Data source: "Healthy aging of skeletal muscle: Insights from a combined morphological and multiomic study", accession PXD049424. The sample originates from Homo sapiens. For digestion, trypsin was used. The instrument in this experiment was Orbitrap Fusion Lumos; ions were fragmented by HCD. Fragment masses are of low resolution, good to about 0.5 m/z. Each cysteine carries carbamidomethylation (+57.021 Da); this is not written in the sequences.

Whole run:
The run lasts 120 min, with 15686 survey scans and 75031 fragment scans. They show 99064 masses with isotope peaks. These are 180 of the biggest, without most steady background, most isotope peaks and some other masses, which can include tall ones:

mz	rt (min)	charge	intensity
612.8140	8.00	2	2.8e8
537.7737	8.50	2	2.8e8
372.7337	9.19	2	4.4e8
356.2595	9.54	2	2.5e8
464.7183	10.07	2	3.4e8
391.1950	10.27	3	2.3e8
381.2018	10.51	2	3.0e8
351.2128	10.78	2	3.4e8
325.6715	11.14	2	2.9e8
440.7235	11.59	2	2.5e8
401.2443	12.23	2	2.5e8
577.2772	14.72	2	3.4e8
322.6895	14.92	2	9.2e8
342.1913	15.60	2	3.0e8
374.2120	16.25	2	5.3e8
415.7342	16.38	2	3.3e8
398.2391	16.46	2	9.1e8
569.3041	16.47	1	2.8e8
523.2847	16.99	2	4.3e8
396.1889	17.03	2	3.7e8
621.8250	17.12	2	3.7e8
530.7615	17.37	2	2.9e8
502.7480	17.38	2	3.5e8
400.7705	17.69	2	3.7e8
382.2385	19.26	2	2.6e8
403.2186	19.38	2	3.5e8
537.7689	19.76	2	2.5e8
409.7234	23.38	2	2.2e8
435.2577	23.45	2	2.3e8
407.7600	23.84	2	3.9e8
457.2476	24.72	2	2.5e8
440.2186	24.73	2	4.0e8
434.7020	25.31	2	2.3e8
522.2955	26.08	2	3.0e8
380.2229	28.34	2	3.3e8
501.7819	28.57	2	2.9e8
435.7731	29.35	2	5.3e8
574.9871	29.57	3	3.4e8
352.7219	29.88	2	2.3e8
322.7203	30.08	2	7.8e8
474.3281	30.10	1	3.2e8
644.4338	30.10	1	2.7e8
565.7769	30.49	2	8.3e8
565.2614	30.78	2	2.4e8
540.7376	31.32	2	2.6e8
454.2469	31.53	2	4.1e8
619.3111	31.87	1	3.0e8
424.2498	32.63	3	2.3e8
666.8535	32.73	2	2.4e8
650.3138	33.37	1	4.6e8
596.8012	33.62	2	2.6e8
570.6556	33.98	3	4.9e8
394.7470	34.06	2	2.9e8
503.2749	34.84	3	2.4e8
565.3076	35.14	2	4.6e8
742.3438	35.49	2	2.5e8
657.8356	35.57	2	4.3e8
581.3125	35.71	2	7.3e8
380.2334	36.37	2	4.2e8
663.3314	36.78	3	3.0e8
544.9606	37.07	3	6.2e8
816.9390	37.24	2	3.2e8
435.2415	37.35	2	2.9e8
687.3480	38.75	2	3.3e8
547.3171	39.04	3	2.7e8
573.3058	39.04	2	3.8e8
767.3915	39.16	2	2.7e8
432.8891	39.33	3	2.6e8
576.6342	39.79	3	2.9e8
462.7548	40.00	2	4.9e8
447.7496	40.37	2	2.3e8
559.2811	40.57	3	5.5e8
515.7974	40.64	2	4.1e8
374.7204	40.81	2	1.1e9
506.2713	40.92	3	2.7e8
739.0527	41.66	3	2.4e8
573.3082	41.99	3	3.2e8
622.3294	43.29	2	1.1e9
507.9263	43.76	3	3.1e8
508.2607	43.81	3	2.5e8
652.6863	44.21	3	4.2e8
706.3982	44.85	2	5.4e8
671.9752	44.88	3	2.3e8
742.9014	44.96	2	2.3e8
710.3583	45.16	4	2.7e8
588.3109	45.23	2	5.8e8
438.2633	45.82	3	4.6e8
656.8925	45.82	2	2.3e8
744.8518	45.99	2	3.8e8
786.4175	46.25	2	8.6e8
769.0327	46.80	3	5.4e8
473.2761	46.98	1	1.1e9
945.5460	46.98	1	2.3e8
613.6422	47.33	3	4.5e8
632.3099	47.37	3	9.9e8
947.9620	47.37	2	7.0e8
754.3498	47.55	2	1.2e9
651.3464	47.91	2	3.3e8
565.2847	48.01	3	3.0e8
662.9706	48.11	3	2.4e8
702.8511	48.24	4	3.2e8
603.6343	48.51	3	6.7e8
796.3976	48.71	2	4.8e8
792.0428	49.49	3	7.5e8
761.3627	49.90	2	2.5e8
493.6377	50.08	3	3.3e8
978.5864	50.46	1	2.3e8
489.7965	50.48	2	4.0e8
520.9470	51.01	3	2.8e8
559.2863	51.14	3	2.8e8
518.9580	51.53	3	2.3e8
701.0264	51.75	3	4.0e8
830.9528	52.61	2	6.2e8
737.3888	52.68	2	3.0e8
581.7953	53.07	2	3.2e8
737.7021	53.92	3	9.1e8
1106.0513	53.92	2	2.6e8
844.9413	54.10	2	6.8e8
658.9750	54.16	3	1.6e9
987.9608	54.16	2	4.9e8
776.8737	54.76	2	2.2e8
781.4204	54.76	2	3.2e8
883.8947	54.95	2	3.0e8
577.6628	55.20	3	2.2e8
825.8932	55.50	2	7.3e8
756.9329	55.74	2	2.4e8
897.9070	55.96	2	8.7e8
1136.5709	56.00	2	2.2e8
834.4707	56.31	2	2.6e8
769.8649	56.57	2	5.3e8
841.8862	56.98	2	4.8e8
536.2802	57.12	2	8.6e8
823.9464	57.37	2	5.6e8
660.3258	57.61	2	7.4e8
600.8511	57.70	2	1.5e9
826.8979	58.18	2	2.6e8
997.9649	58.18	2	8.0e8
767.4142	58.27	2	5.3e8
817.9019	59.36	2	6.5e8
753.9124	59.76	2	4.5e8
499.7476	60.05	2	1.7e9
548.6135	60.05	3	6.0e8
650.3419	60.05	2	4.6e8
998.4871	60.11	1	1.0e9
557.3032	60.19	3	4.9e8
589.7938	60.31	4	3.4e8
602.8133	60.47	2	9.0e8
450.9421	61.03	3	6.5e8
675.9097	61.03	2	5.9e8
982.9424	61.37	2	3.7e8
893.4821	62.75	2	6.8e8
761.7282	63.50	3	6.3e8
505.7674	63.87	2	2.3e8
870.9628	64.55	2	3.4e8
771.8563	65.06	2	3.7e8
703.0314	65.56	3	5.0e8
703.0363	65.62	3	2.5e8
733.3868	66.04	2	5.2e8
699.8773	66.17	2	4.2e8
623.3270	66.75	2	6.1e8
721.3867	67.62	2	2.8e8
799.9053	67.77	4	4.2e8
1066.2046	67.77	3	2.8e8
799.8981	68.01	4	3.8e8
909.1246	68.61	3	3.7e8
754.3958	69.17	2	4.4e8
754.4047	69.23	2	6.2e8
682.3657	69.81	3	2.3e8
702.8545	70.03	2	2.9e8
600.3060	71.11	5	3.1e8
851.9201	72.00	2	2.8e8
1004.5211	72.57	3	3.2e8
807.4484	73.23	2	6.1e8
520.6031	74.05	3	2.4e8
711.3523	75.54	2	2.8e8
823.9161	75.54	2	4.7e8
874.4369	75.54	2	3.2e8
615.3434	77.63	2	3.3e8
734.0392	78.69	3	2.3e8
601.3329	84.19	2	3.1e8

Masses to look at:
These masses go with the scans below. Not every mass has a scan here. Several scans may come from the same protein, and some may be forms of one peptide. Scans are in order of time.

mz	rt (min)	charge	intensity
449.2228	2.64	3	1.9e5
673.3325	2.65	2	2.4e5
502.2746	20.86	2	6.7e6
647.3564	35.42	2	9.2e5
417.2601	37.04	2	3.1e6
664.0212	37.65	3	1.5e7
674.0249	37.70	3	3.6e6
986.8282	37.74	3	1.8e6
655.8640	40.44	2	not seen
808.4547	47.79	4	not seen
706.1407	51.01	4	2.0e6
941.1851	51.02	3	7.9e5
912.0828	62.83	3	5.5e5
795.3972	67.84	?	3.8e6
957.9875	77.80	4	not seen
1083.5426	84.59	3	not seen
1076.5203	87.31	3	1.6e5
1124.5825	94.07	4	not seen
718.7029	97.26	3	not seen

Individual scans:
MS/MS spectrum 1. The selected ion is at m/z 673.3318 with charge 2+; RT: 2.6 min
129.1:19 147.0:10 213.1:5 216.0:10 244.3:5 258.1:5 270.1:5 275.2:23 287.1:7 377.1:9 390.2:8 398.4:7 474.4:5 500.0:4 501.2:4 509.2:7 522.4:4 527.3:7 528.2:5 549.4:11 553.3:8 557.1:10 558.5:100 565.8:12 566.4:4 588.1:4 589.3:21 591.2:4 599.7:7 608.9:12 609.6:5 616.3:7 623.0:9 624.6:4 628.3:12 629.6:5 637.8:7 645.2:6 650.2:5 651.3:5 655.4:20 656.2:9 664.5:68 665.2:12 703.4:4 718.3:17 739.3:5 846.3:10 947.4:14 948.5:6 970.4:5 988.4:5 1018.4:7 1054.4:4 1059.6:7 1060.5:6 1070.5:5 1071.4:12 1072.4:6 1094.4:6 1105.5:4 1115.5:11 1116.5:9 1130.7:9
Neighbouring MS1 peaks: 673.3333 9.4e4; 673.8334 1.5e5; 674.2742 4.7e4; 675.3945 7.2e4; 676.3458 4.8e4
Candidate sequences:
1) ETPATKEPDTTR	99%
Ion assignments: 377.1 = y3 | 589.3 = y5 | 718.3 = y6 | 846.3 = y7 | 947.4 = y8 | 1018.4 = y9 | 1115.5 = y10 | 558.5 = y10(2+) | 608.9 = y11(2+) | 500.0 = b5 | 628.3 = b6 | 1070.5 = b10 | 258.1 = y2-18 | 549.4 = y10-18(2+) | 213.1 = b2-18 | 739.3 = b7-18 | 664.5 = precursor-18(2+) | 665.2 = precursor-17(2+) | 948.5 = y8 13C | 1116.5 = y10 13C

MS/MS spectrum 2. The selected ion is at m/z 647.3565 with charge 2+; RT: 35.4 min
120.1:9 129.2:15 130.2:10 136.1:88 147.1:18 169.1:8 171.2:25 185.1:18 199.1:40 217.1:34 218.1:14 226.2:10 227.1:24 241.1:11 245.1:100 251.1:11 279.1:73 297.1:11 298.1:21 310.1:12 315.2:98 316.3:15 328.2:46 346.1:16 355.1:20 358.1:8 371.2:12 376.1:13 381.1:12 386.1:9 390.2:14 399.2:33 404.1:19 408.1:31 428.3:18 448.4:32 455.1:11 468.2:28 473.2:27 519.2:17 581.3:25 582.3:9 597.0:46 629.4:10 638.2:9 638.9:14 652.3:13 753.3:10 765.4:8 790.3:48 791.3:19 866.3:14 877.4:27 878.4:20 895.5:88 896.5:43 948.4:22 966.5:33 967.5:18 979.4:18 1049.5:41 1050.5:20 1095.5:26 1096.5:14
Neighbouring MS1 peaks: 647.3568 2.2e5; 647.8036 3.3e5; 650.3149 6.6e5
Candidate sequences:
1) TPEAPQEIIPAK	99%
Ion assignments: 147.1 = y1 | 218.1 = y2 | 315.2 = y3 | 428.3 = y4 | 895.5 = y8 | 448.4 = y8(2+) | 966.5 = y9 | 1095.5 = y10 | 597.0 = y11(2+) | 199.1 = b2 | 328.2 = b3 | 399.2 = b4 | 753.3 = b7 | 866.3 = b8 | 979.4 = b9 | 129.2 = y1-18 | 297.1 = y3-18 | 298.1 = y3-17 | 310.1 = b3-18 | 381.1 = b4-18 | 171.2 = a2 | 371.2 = a4 | 468.2 = a5 | 638.2 = precursor-18(2+) | 896.5 = y8 13C | 967.5 = y9 13C | 1096.5 = y10 13C

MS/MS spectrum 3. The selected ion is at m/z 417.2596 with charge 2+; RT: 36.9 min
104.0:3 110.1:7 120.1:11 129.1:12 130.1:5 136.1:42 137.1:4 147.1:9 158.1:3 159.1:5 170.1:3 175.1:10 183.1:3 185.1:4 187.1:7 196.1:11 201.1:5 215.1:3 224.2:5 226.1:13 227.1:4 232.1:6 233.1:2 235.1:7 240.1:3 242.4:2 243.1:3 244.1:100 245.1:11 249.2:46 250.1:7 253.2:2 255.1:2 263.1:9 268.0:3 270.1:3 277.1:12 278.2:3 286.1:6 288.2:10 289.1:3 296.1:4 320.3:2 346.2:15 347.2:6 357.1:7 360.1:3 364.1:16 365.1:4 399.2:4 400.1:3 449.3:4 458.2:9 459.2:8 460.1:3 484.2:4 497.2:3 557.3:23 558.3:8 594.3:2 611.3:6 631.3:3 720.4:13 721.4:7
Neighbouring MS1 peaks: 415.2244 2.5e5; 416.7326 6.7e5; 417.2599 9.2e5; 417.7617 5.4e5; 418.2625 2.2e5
Candidate sequences:
1) IYVTIPK	99%
Ion assignments: 147.1 = y1 | 244.1 = y2 | 357.1 = y3 | 458.2 = y4 | 557.3 = y5 | 720.4 = y6 | 277.1 = b2 | 129.1 = y1-18 | 226.1 = y2-18 | 249.2 = a2 | 136.1 = immonium Y | 558.3 = y5 13C | 721.4 = y6 13C

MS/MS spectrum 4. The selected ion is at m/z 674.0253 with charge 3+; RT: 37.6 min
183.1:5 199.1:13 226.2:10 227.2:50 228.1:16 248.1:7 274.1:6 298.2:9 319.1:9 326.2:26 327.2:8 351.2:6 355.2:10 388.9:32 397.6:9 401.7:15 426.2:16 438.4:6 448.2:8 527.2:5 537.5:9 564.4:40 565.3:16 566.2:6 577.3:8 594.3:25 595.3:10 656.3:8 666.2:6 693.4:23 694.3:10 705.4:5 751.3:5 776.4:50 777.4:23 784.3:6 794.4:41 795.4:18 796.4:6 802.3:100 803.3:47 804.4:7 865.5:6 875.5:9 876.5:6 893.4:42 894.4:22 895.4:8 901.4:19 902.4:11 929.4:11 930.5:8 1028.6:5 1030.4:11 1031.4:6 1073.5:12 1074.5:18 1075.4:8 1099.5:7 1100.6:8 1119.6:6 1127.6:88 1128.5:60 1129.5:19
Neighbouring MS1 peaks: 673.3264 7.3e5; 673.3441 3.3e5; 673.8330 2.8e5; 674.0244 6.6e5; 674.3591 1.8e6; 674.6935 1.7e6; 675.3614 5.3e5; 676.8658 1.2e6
Candidate sequences:
1) KPEAPAVTVPEVPQEATEK	99%
Ion assignments: 448.2 = y4 | 705.4 = y6 | 802.3 = y7 | 401.7 = y7(2+) | 901.4 = y8 | 1030.4 = y9 | 1127.6 = y10 | 564.4 = y10(2+) | 226.2 = b2 | 355.2 = b3 | 426.2 = b4 | 594.3 = b6 | 693.4 = b7 | 794.4 = b8 | 893.4 = b9 | 1119.6 = b11 | 784.3 = y7-18 | 776.4 = b8-18 | 875.5 = b9-18 | 438.4 = b9-18(2+) | 595.3 = b6 13C | 694.3 = b7 13C | 795.4 = b8 13C | 803.3 = y7 13C | 894.4 = b9 13C | 902.4 = y8 13C | 1031.4 = y9 13C | 1128.5 = y10 13C

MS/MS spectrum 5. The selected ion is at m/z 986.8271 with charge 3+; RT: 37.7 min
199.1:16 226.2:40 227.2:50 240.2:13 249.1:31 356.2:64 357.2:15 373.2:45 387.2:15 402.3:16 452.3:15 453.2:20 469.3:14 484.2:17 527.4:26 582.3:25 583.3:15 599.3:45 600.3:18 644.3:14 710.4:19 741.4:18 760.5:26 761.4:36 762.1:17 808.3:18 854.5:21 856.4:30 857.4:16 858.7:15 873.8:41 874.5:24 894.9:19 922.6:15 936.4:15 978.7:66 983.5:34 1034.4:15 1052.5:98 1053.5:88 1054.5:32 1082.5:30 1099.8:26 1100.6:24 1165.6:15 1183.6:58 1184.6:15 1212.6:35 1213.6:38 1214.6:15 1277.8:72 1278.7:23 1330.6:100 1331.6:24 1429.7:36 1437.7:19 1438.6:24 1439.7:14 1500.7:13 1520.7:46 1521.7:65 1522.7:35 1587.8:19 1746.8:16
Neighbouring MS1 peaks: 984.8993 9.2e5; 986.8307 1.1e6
Candidate sequences:
1) YIKPEEPEPEPQPEEIPVKEPEPEK with an M+1 precursor	50%
2) YIKPEEPEPEPQ(deam)PEEIPVKEPEPEK	15%
3) something else	35%
The 1 Da shift has two readings: isotope or deamidation.
Ion assignments for the leading candidate: 373.2 = y3 | 599.3 = y5 | 856.4 = y7 | 1052.5 = y9 | 1165.6 = y10 | 1520.7 = y13 | 761.4 = y13(2+) | 873.8 = y15(2+) | 1099.8 = y19(2+) | 760.5 = b6 | 1212.6 = b10 | 1437.7 = b12 | 356.2 = y3-17 | 582.3 = y5-17 | 1034.4 = y9-18 | 387.2 = b3-18 | 249.1 = a2 | 484.2 = b4-18 or y4-18 | 710.4 = y6-18 or b12-18(2+) | 894.9 = b23(3+) or y23(3+) | 357.2 = y3-17 13C | 600.3 = y5 13C

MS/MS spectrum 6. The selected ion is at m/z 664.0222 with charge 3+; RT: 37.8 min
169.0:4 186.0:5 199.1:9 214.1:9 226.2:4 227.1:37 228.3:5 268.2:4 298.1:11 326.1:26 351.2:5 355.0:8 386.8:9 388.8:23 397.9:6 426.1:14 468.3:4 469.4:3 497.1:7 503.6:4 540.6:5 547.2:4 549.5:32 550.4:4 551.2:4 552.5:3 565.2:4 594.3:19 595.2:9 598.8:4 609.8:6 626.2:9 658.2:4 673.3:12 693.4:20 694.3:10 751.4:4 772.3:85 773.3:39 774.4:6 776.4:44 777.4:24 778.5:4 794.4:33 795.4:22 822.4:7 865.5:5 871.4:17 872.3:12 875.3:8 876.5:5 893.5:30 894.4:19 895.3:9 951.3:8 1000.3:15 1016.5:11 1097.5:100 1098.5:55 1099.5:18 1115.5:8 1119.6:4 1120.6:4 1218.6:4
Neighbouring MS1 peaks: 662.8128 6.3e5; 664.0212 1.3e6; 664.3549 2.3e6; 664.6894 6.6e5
Candidate sequences:
1) KPEAPAVTVPEVPQEAAEK	99%
Ion assignments: 547.2 = y5 | 772.3 = y7 | 386.8 = y7(2+) | 871.4 = y8 | 1000.3 = y9 | 1097.5 = y10 | 549.5 = y10(2+) | 598.8 = y11(2+) | 226.2 = b2 | 355.0 = b3 | 426.1 = b4 | 214.1 = b4(2+) | 594.3 = b6 | 298.1 = b6(2+) | 693.4 = b7 | 794.4 = b8 | 893.5 = b9 | 1119.6 = b11 | 1218.6 = b12 | 609.8 = b12(2+) | 822.4 = b16(2+) | 776.4 = b8-18 | 595.2 = b6 13C | 694.3 = b7 13C | 773.3 = y7 13C | 872.3 = y8 13C | 894.4 = b9 13C | 1098.5 = y10 13C

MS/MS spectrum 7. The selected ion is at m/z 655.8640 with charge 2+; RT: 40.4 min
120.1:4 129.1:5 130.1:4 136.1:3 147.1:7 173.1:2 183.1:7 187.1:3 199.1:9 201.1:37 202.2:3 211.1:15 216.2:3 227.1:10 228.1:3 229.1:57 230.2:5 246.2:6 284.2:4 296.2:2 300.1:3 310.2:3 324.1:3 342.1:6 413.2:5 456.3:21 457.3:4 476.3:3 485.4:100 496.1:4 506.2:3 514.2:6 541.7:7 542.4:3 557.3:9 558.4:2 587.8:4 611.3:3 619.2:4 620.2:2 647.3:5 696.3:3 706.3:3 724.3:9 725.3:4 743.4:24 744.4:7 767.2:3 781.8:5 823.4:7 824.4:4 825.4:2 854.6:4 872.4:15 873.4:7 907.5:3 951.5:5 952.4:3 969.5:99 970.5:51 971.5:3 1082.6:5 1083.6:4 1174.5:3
Candidate sequences:
1) EVIPEGETPIVK	99%
Ion assignments: 147.1 = y1 | 246.2 = y2 | 456.3 = y4 | 557.3 = y5 | 743.4 = y7 | 872.4 = y8 | 969.5 = y9 | 485.4 = y9(2+) | 1082.6 = y10 | 229.1 = b2 | 342.1 = b3 | 129.1 = y1-18 | 951.5 = y9-18 | 211.1 = b2-18 | 324.1 = b3-18 | 201.1 = a2 | 457.3 = y4 13C | 558.4 = y5 13C | 744.4 = y7 13C | 873.4 = y8 13C | 970.5 = y9 13C | 1083.6 = y10 13C

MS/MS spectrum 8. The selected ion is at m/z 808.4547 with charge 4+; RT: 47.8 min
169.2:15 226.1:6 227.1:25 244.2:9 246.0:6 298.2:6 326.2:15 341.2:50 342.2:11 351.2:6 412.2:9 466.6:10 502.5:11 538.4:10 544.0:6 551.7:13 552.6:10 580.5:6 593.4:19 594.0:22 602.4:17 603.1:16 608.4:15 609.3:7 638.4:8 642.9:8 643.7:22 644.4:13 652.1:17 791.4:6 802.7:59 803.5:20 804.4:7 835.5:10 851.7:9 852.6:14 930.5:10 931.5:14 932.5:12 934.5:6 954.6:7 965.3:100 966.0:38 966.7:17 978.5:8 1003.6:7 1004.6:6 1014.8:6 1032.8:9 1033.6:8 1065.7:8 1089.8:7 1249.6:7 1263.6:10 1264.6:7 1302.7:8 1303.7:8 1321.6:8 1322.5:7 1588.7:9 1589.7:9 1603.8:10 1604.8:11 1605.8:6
Candidate sequences:
1) APIKKPEAPAVTVPEVPQEAAEKEIPVAPPK	99%
Ion assignments: 244.2 = y2 | 341.2 = y3 | 412.2 = y4 | 608.4 = y6 | 978.5 = y9 | 1249.6 = y12 | 1603.8 = y15 | 802.7 = y15(2+) | 851.7 = y16(2+) | 965.3 = y18(2+) | 643.7 = y18(3+) | 1014.8 = y19(2+) | 169.2 = b2 | 538.4 = b5 | 835.5 = b8 | 466.6 = b9(2+) | 1003.6 = b10 | 502.5 = b10(2+) | 551.7 = b11(2+) | 602.4 = b12(2+) | 1302.7 = b13 | 652.1 = b13(2+) | 226.1 = y2-18 | 227.1 = y2-17 | 1089.8 = y10-18 | 609.3 = y6 13C | 1303.7 = b13 13C | 1604.8 = y15 13C

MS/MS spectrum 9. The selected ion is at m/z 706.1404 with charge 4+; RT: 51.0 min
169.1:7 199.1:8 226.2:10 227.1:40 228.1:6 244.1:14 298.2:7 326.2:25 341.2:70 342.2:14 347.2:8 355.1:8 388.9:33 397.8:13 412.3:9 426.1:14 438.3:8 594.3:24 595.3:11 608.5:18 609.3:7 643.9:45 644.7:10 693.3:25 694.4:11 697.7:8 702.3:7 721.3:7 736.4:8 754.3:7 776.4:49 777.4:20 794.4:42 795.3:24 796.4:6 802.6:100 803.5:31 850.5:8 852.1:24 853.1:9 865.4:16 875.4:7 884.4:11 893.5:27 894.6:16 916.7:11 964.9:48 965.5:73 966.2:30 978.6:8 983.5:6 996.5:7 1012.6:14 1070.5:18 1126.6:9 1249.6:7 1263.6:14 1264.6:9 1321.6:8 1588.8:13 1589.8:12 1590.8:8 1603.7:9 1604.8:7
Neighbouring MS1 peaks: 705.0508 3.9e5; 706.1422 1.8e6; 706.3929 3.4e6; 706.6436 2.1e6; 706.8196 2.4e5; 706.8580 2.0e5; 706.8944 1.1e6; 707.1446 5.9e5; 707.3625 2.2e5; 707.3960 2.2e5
Compared with scan 8, this peptide measures about 409.26 Da lighter. The peaks in common include scan 8's y6, y9, y12, y15, y15(2+), y16(2+), y18(2+) and y18(3+). Shifted by that mass, divided by the ion's charge: scan 8's b8 to 426.1 (b4 here), b10 to 594.3 (b6 here), b10(2+) to 298.2 (b6(2+) here), b11(2+) to 347.2 (b7(2+) here), b12(2+) to 397.8 (b8(2+) here).
Candidate sequences:
1) KPEAPAVTVPEVPQEAAEKEIPVAPPK	99%
Ion assignments: 244.1 = y2 | 341.2 = y3 | 412.3 = y4 | 608.5 = y6 | 721.3 = y7 | 850.5 = y8 | 978.6 = y9 | 1249.6 = y12 | 754.3 = y14(2+) | 1603.7 = y15 | 802.6 = y15(2+) | 852.1 = y16(2+) | 916.7 = y17(2+) | 965.5 = y18(2+) | 643.9 = y18(3+) | 226.2 = b2 | 355.1 = b3 | 426.1 = b4 | 594.3 = b6 | 298.2 = b6(2+) | 693.3 = b7 | 347.2 = b7(2+) | 794.4 = b8 | 397.8 = b8(2+) | 893.5 = b9 | 227.1 = y2-17 | 776.4 = b8-18 | 388.9 = b8-18(2+) | 875.4 = b9-18 | 595.3 = b6 13C | 609.3 = y6 13C | 694.4 = b7 13C | 795.3 = b8 13C | 894.6 = b9 13C | 1604.8 = y15 13C

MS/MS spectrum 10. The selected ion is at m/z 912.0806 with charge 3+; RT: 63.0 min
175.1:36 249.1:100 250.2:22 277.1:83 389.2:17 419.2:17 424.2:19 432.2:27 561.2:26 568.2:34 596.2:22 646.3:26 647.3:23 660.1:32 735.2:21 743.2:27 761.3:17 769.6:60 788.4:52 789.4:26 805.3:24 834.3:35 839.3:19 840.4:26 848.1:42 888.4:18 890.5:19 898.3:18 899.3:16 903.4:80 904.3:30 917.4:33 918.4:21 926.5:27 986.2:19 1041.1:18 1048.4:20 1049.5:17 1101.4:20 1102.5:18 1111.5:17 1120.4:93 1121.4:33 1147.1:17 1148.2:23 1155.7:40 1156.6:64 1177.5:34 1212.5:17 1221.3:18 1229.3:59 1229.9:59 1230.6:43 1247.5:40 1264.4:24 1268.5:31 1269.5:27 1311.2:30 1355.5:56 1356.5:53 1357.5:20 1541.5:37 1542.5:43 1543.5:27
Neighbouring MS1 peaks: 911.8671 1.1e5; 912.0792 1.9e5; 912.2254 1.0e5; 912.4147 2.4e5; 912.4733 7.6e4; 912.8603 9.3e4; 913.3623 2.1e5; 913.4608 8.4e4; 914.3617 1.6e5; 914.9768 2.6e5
Candidate sequences:
1) IYFAGTETATHWSGYMEGAVEAGER with an M+1 precursor	85%
2) something else	15%
Ion assignments: 175.1 = y1 | 432.2 = y4 | 561.2 = y5 | 660.1 = y6 | 788.4 = y8 | 917.4 = y9 | 1048.4 = y10 | 1268.5 = y12 | 1355.5 = y13 | 1541.5 = y14 | 890.5 = y16(2+) | 1041.1 = y19(2+) | 1120.4 = y21(2+) | 1155.7 = y22(2+) | 1229.3 = y23(2+) | 277.1 = b2 | 424.2 = b3 | 249.1 = a2 | 1111.5 = y21-17(2+) or y21-18(2+) | 789.4 = y8 13C | 918.4 = y9 13C | 1269.5 = y12 13C | 1356.5 = y13 13C | 1542.5 = y14 13C

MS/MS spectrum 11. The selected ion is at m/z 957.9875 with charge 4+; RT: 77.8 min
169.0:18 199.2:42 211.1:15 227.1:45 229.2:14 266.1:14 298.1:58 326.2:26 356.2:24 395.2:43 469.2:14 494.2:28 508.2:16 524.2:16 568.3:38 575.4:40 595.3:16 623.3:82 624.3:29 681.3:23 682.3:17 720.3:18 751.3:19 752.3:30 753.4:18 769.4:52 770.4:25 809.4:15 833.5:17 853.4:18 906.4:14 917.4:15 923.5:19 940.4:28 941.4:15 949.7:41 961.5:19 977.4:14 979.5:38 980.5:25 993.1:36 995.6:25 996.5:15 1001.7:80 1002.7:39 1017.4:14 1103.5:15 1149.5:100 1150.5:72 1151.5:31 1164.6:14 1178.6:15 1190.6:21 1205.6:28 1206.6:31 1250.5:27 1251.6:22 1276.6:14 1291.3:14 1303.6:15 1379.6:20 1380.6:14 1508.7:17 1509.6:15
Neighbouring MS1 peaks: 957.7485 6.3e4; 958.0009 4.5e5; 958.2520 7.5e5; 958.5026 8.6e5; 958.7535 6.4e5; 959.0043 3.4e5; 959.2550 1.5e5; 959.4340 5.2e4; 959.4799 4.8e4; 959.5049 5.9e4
Candidate sequences:
1) IIPEKEVSVPIPAEPEVPPAEVEETPEEIIYEEK	90%
Ion assignments: 568.3 = y4 | 681.3 = y5 | 923.5 = y7 | 1149.5 = y9 | 575.4 = y9(2+) | 1250.5 = y10 | 1379.6 = y11 | 1508.7 = y12 | 1001.7 = y17(2+) | 227.1 = b2 | 356.2 = b6(2+) | 809.4 = b7 | 995.6 = b9 | 1205.6 = b11 | 752.3 = b14(2+) | 906.4 = y7-17 | 1303.6 = y23-18(2+) | 199.2 = a2 | 996.5 = b9 13C | 1150.5 = y9 13C | 1251.6 = y10 13C | 1380.6 = y11 13C | 1509.6 = y12 13C

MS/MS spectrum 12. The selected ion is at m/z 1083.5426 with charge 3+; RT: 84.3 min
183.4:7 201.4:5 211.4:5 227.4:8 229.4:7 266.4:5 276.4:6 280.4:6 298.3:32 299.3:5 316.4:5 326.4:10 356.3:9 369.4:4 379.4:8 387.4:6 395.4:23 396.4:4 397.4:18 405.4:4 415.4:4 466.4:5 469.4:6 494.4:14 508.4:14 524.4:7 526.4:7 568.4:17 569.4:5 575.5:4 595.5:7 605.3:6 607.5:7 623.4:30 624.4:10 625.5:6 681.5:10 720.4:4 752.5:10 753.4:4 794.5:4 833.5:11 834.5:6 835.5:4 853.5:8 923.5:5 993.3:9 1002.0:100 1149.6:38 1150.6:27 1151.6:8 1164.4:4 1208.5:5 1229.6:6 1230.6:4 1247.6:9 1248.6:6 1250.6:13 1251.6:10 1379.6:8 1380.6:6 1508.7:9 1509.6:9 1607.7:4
Compared with scan 11, the neutral mass is about 580.31 Da lighter. The peaks in common include that scan's y4, y5, y7, y9, y9(2+), y10, y11 and y12.
Candidate sequences:
1) EVSVPIPAEPEVPPAEVEETPEEIIYEEK	99%
Ion assignments: 568.4 = y4 | 681.5 = y5 | 794.5 = y6 | 923.5 = y7 | 1149.6 = y9 | 575.5 = y9(2+) | 1250.6 = y10 | 1379.6 = y11 | 1508.7 = y12 | 1607.7 = y13 | 1247.6 = b12 | 494.4 = b5-18 | 1229.6 = b12-18 | 397.4 = b8(2+) or b4-18 | 569.4 = y4 13C | 1150.6 = y9 13C | 1230.6 = b12-18 13C | 1248.6 = b12 13C | 1251.6 = y10 13C | 1380.6 = y11 13C | 1509.6 = y12 13C

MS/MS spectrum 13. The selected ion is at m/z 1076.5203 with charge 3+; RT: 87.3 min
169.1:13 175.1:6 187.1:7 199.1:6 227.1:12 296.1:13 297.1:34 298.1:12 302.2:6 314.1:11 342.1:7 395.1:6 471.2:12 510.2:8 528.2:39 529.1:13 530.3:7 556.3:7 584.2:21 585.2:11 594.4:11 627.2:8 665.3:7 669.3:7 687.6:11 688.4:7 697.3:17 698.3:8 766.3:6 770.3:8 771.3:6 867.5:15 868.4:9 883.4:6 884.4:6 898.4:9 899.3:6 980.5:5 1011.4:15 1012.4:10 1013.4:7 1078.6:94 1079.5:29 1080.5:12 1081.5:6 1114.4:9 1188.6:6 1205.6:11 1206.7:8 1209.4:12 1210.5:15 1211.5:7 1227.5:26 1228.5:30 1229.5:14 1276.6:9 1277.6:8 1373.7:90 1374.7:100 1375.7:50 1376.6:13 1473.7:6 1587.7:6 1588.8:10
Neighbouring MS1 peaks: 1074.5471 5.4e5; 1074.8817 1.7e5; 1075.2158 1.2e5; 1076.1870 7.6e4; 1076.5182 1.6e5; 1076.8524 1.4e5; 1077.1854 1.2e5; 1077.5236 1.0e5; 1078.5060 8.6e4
Candidate sequences:
1) IPEDEIWQSEPESVDVPAQ(deam)PITTTFLER	20%
2) IPEDEIWQ(deam)SEPESVDVPAQPITTTFLER	5%
3) IPEDEIWQSEPESVDVPAQPITTTFLER with an M+1 precursor	5%
4) something else	70%
Ion assignments for the leading candidate: 175.1 = y1 | 665.3 = y5 | 766.3 = y6 | 867.5 = y7 | 980.5 = y8 | 1374.7 = y12 | 1473.7 = y13 | 1588.8 = y14 | 584.2 = b5 | 697.3 = b6 | 883.4 = b7 | 1011.4 = b8 | 1227.5 = b10 | 1188.6 = y10-18 | 1209.4 = b10-18 | 1210.5 = b10-17 | 556.3 = a5 | 669.3 = a6 | 698.3 = b6 13C | 868.4 = y7 13C | 1012.4 = b8 13C | 1211.5 = b10-17 13C | 1375.7 = y12 13C

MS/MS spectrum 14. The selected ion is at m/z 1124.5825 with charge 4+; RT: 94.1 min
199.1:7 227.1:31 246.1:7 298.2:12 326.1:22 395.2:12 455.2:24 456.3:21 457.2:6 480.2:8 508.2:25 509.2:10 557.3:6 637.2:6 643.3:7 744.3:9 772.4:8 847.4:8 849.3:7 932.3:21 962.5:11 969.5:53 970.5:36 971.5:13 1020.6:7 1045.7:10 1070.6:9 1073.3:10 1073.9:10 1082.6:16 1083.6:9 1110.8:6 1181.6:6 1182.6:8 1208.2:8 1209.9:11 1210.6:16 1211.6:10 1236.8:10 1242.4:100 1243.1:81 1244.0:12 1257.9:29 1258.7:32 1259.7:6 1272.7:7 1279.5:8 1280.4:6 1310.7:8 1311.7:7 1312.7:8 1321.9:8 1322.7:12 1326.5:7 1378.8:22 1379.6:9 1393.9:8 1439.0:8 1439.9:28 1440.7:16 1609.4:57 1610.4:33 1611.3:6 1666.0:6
Compared with scan 7, this peptide measures about 3184.59 Da heavier. Shared peaks include scan 7's y2, y5, y9 and y10.
Candidate sequences:
1) GIFPEVEPPEAIPEIPEHPPTEEFEVFKEVIPEGETPIVK	90%
Ion assignments: 246.1 = y2 | 557.3 = y5 | 969.5 = y9 | 1082.6 = y10 | 1181.6 = y11 | 1310.7 = y12 | 1045.7 = y18(2+) | 1257.9 = y22(2+) | 1326.5 = y23(2+) | 1073.3 = y28(3+) | 1209.9 = y32(3+) | 1242.4 = y33(3+) | 643.3 = b6 | 772.4 = b7 | 1439.0 = y13 or y25(2+) | 970.5 = y9 13C | 1083.6 = y10 13C | 1311.7 = y12 13C

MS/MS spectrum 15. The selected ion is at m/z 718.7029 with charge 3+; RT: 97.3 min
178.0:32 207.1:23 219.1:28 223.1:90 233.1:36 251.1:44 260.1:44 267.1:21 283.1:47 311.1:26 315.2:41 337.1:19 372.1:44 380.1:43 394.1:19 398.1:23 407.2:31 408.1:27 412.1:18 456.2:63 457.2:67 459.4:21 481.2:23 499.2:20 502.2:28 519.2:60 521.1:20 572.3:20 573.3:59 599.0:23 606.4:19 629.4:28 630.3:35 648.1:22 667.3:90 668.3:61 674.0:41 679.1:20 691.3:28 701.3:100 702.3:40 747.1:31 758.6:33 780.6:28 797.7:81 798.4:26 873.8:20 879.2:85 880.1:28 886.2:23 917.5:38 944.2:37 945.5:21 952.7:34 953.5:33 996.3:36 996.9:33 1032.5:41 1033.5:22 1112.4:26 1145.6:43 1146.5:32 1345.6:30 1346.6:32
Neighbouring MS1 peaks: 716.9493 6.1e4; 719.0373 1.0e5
Candidate sequences:
1) YSFYTFSLLDHLPYFIK	99%
Ion assignments: 260.1 = y2 | 407.2 = y3 | 667.3 = y5 | 780.6 = y6 | 917.5 = y7 | 459.4 = y7(2+) | 1032.5 = y8 | 1145.6 = y9 | 573.3 = y9(2+) | 630.3 = y10(2+) | 1345.6 = y11 | 747.1 = y12(2+) | 797.7 = y13(2+) | 879.2 = y14(2+) | 952.7 = y15(2+) | 996.3 = y16(2+) | 251.1 = b2 | 398.1 = b3 | 233.1 = b2-18 | 380.1 = b3-18 | 223.1 = a2 | 1033.5 = y8 13C | 1146.5 = y9 13C

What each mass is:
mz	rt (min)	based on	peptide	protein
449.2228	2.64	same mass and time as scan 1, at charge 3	ETPATKEPDTTR	TTN
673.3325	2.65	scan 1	ETPATKEPDTTR	TTN
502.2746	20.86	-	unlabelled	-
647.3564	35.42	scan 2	TPEAPQEIIPAK	TTN
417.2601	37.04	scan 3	IYVTIPK	TTN
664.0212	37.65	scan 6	KPEAPAVTVPEVPQEAAEK	TTN
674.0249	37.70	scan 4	KPEAPAVTVPEVPQEATEK	TTN
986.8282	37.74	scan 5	YIKPEEPEPEPQPEEIPVKEPEPEK with an M+1 precursor (uncertain)	TTN, if the peptide is right
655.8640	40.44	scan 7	EVIPEGETPIVK	TTN
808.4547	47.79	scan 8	APIKKPEAPAVTVPEVPQEAAEKEIPVAPPK	TTN
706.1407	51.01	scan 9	KPEAPAVTVPEVPQEAAEKEIPVAPPK	TTN
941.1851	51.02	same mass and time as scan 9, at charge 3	KPEAPAVTVPEVPQEAAEKEIPVAPPK	TTN
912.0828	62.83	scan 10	IYFAGTETATHWSGYMEGAVEAGER with an M+1 precursor	MAOB
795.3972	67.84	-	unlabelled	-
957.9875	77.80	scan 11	IIPEKEVSVPIPAEPEVPPAEVEETPEEIIYEEK	TTN
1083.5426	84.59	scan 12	EVSVPIPAEPEVPPAEVEETPEEIIYEEK	TTN
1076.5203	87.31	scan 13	IPEDEIWQSEPESVDVPAQ(deam)PITTTFLER (only a guess)	MAOB, if the peptide is right
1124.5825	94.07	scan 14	GIFPEVEPPEAIPEIPEHPPTEEFEVFKEVIPEGETPIVK	TTN
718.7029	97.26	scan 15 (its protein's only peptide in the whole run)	YSFYTFSLLDHLPYFIK	HACD1 (rests on one peptide)

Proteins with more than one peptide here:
- Scans 1, 2, 3, 4, 6, 7, 8, 9, 11, 12 and 14: 11 peptides of Isoform 12 of Titin (TTN, Q8WZ42-12). These scans cover residues 11890-11896, 11899-11950, 12015-12026, 12312-12330, 12559-12589 and 13360-13393 of its 35991 residues. Scan 5 may belong here too.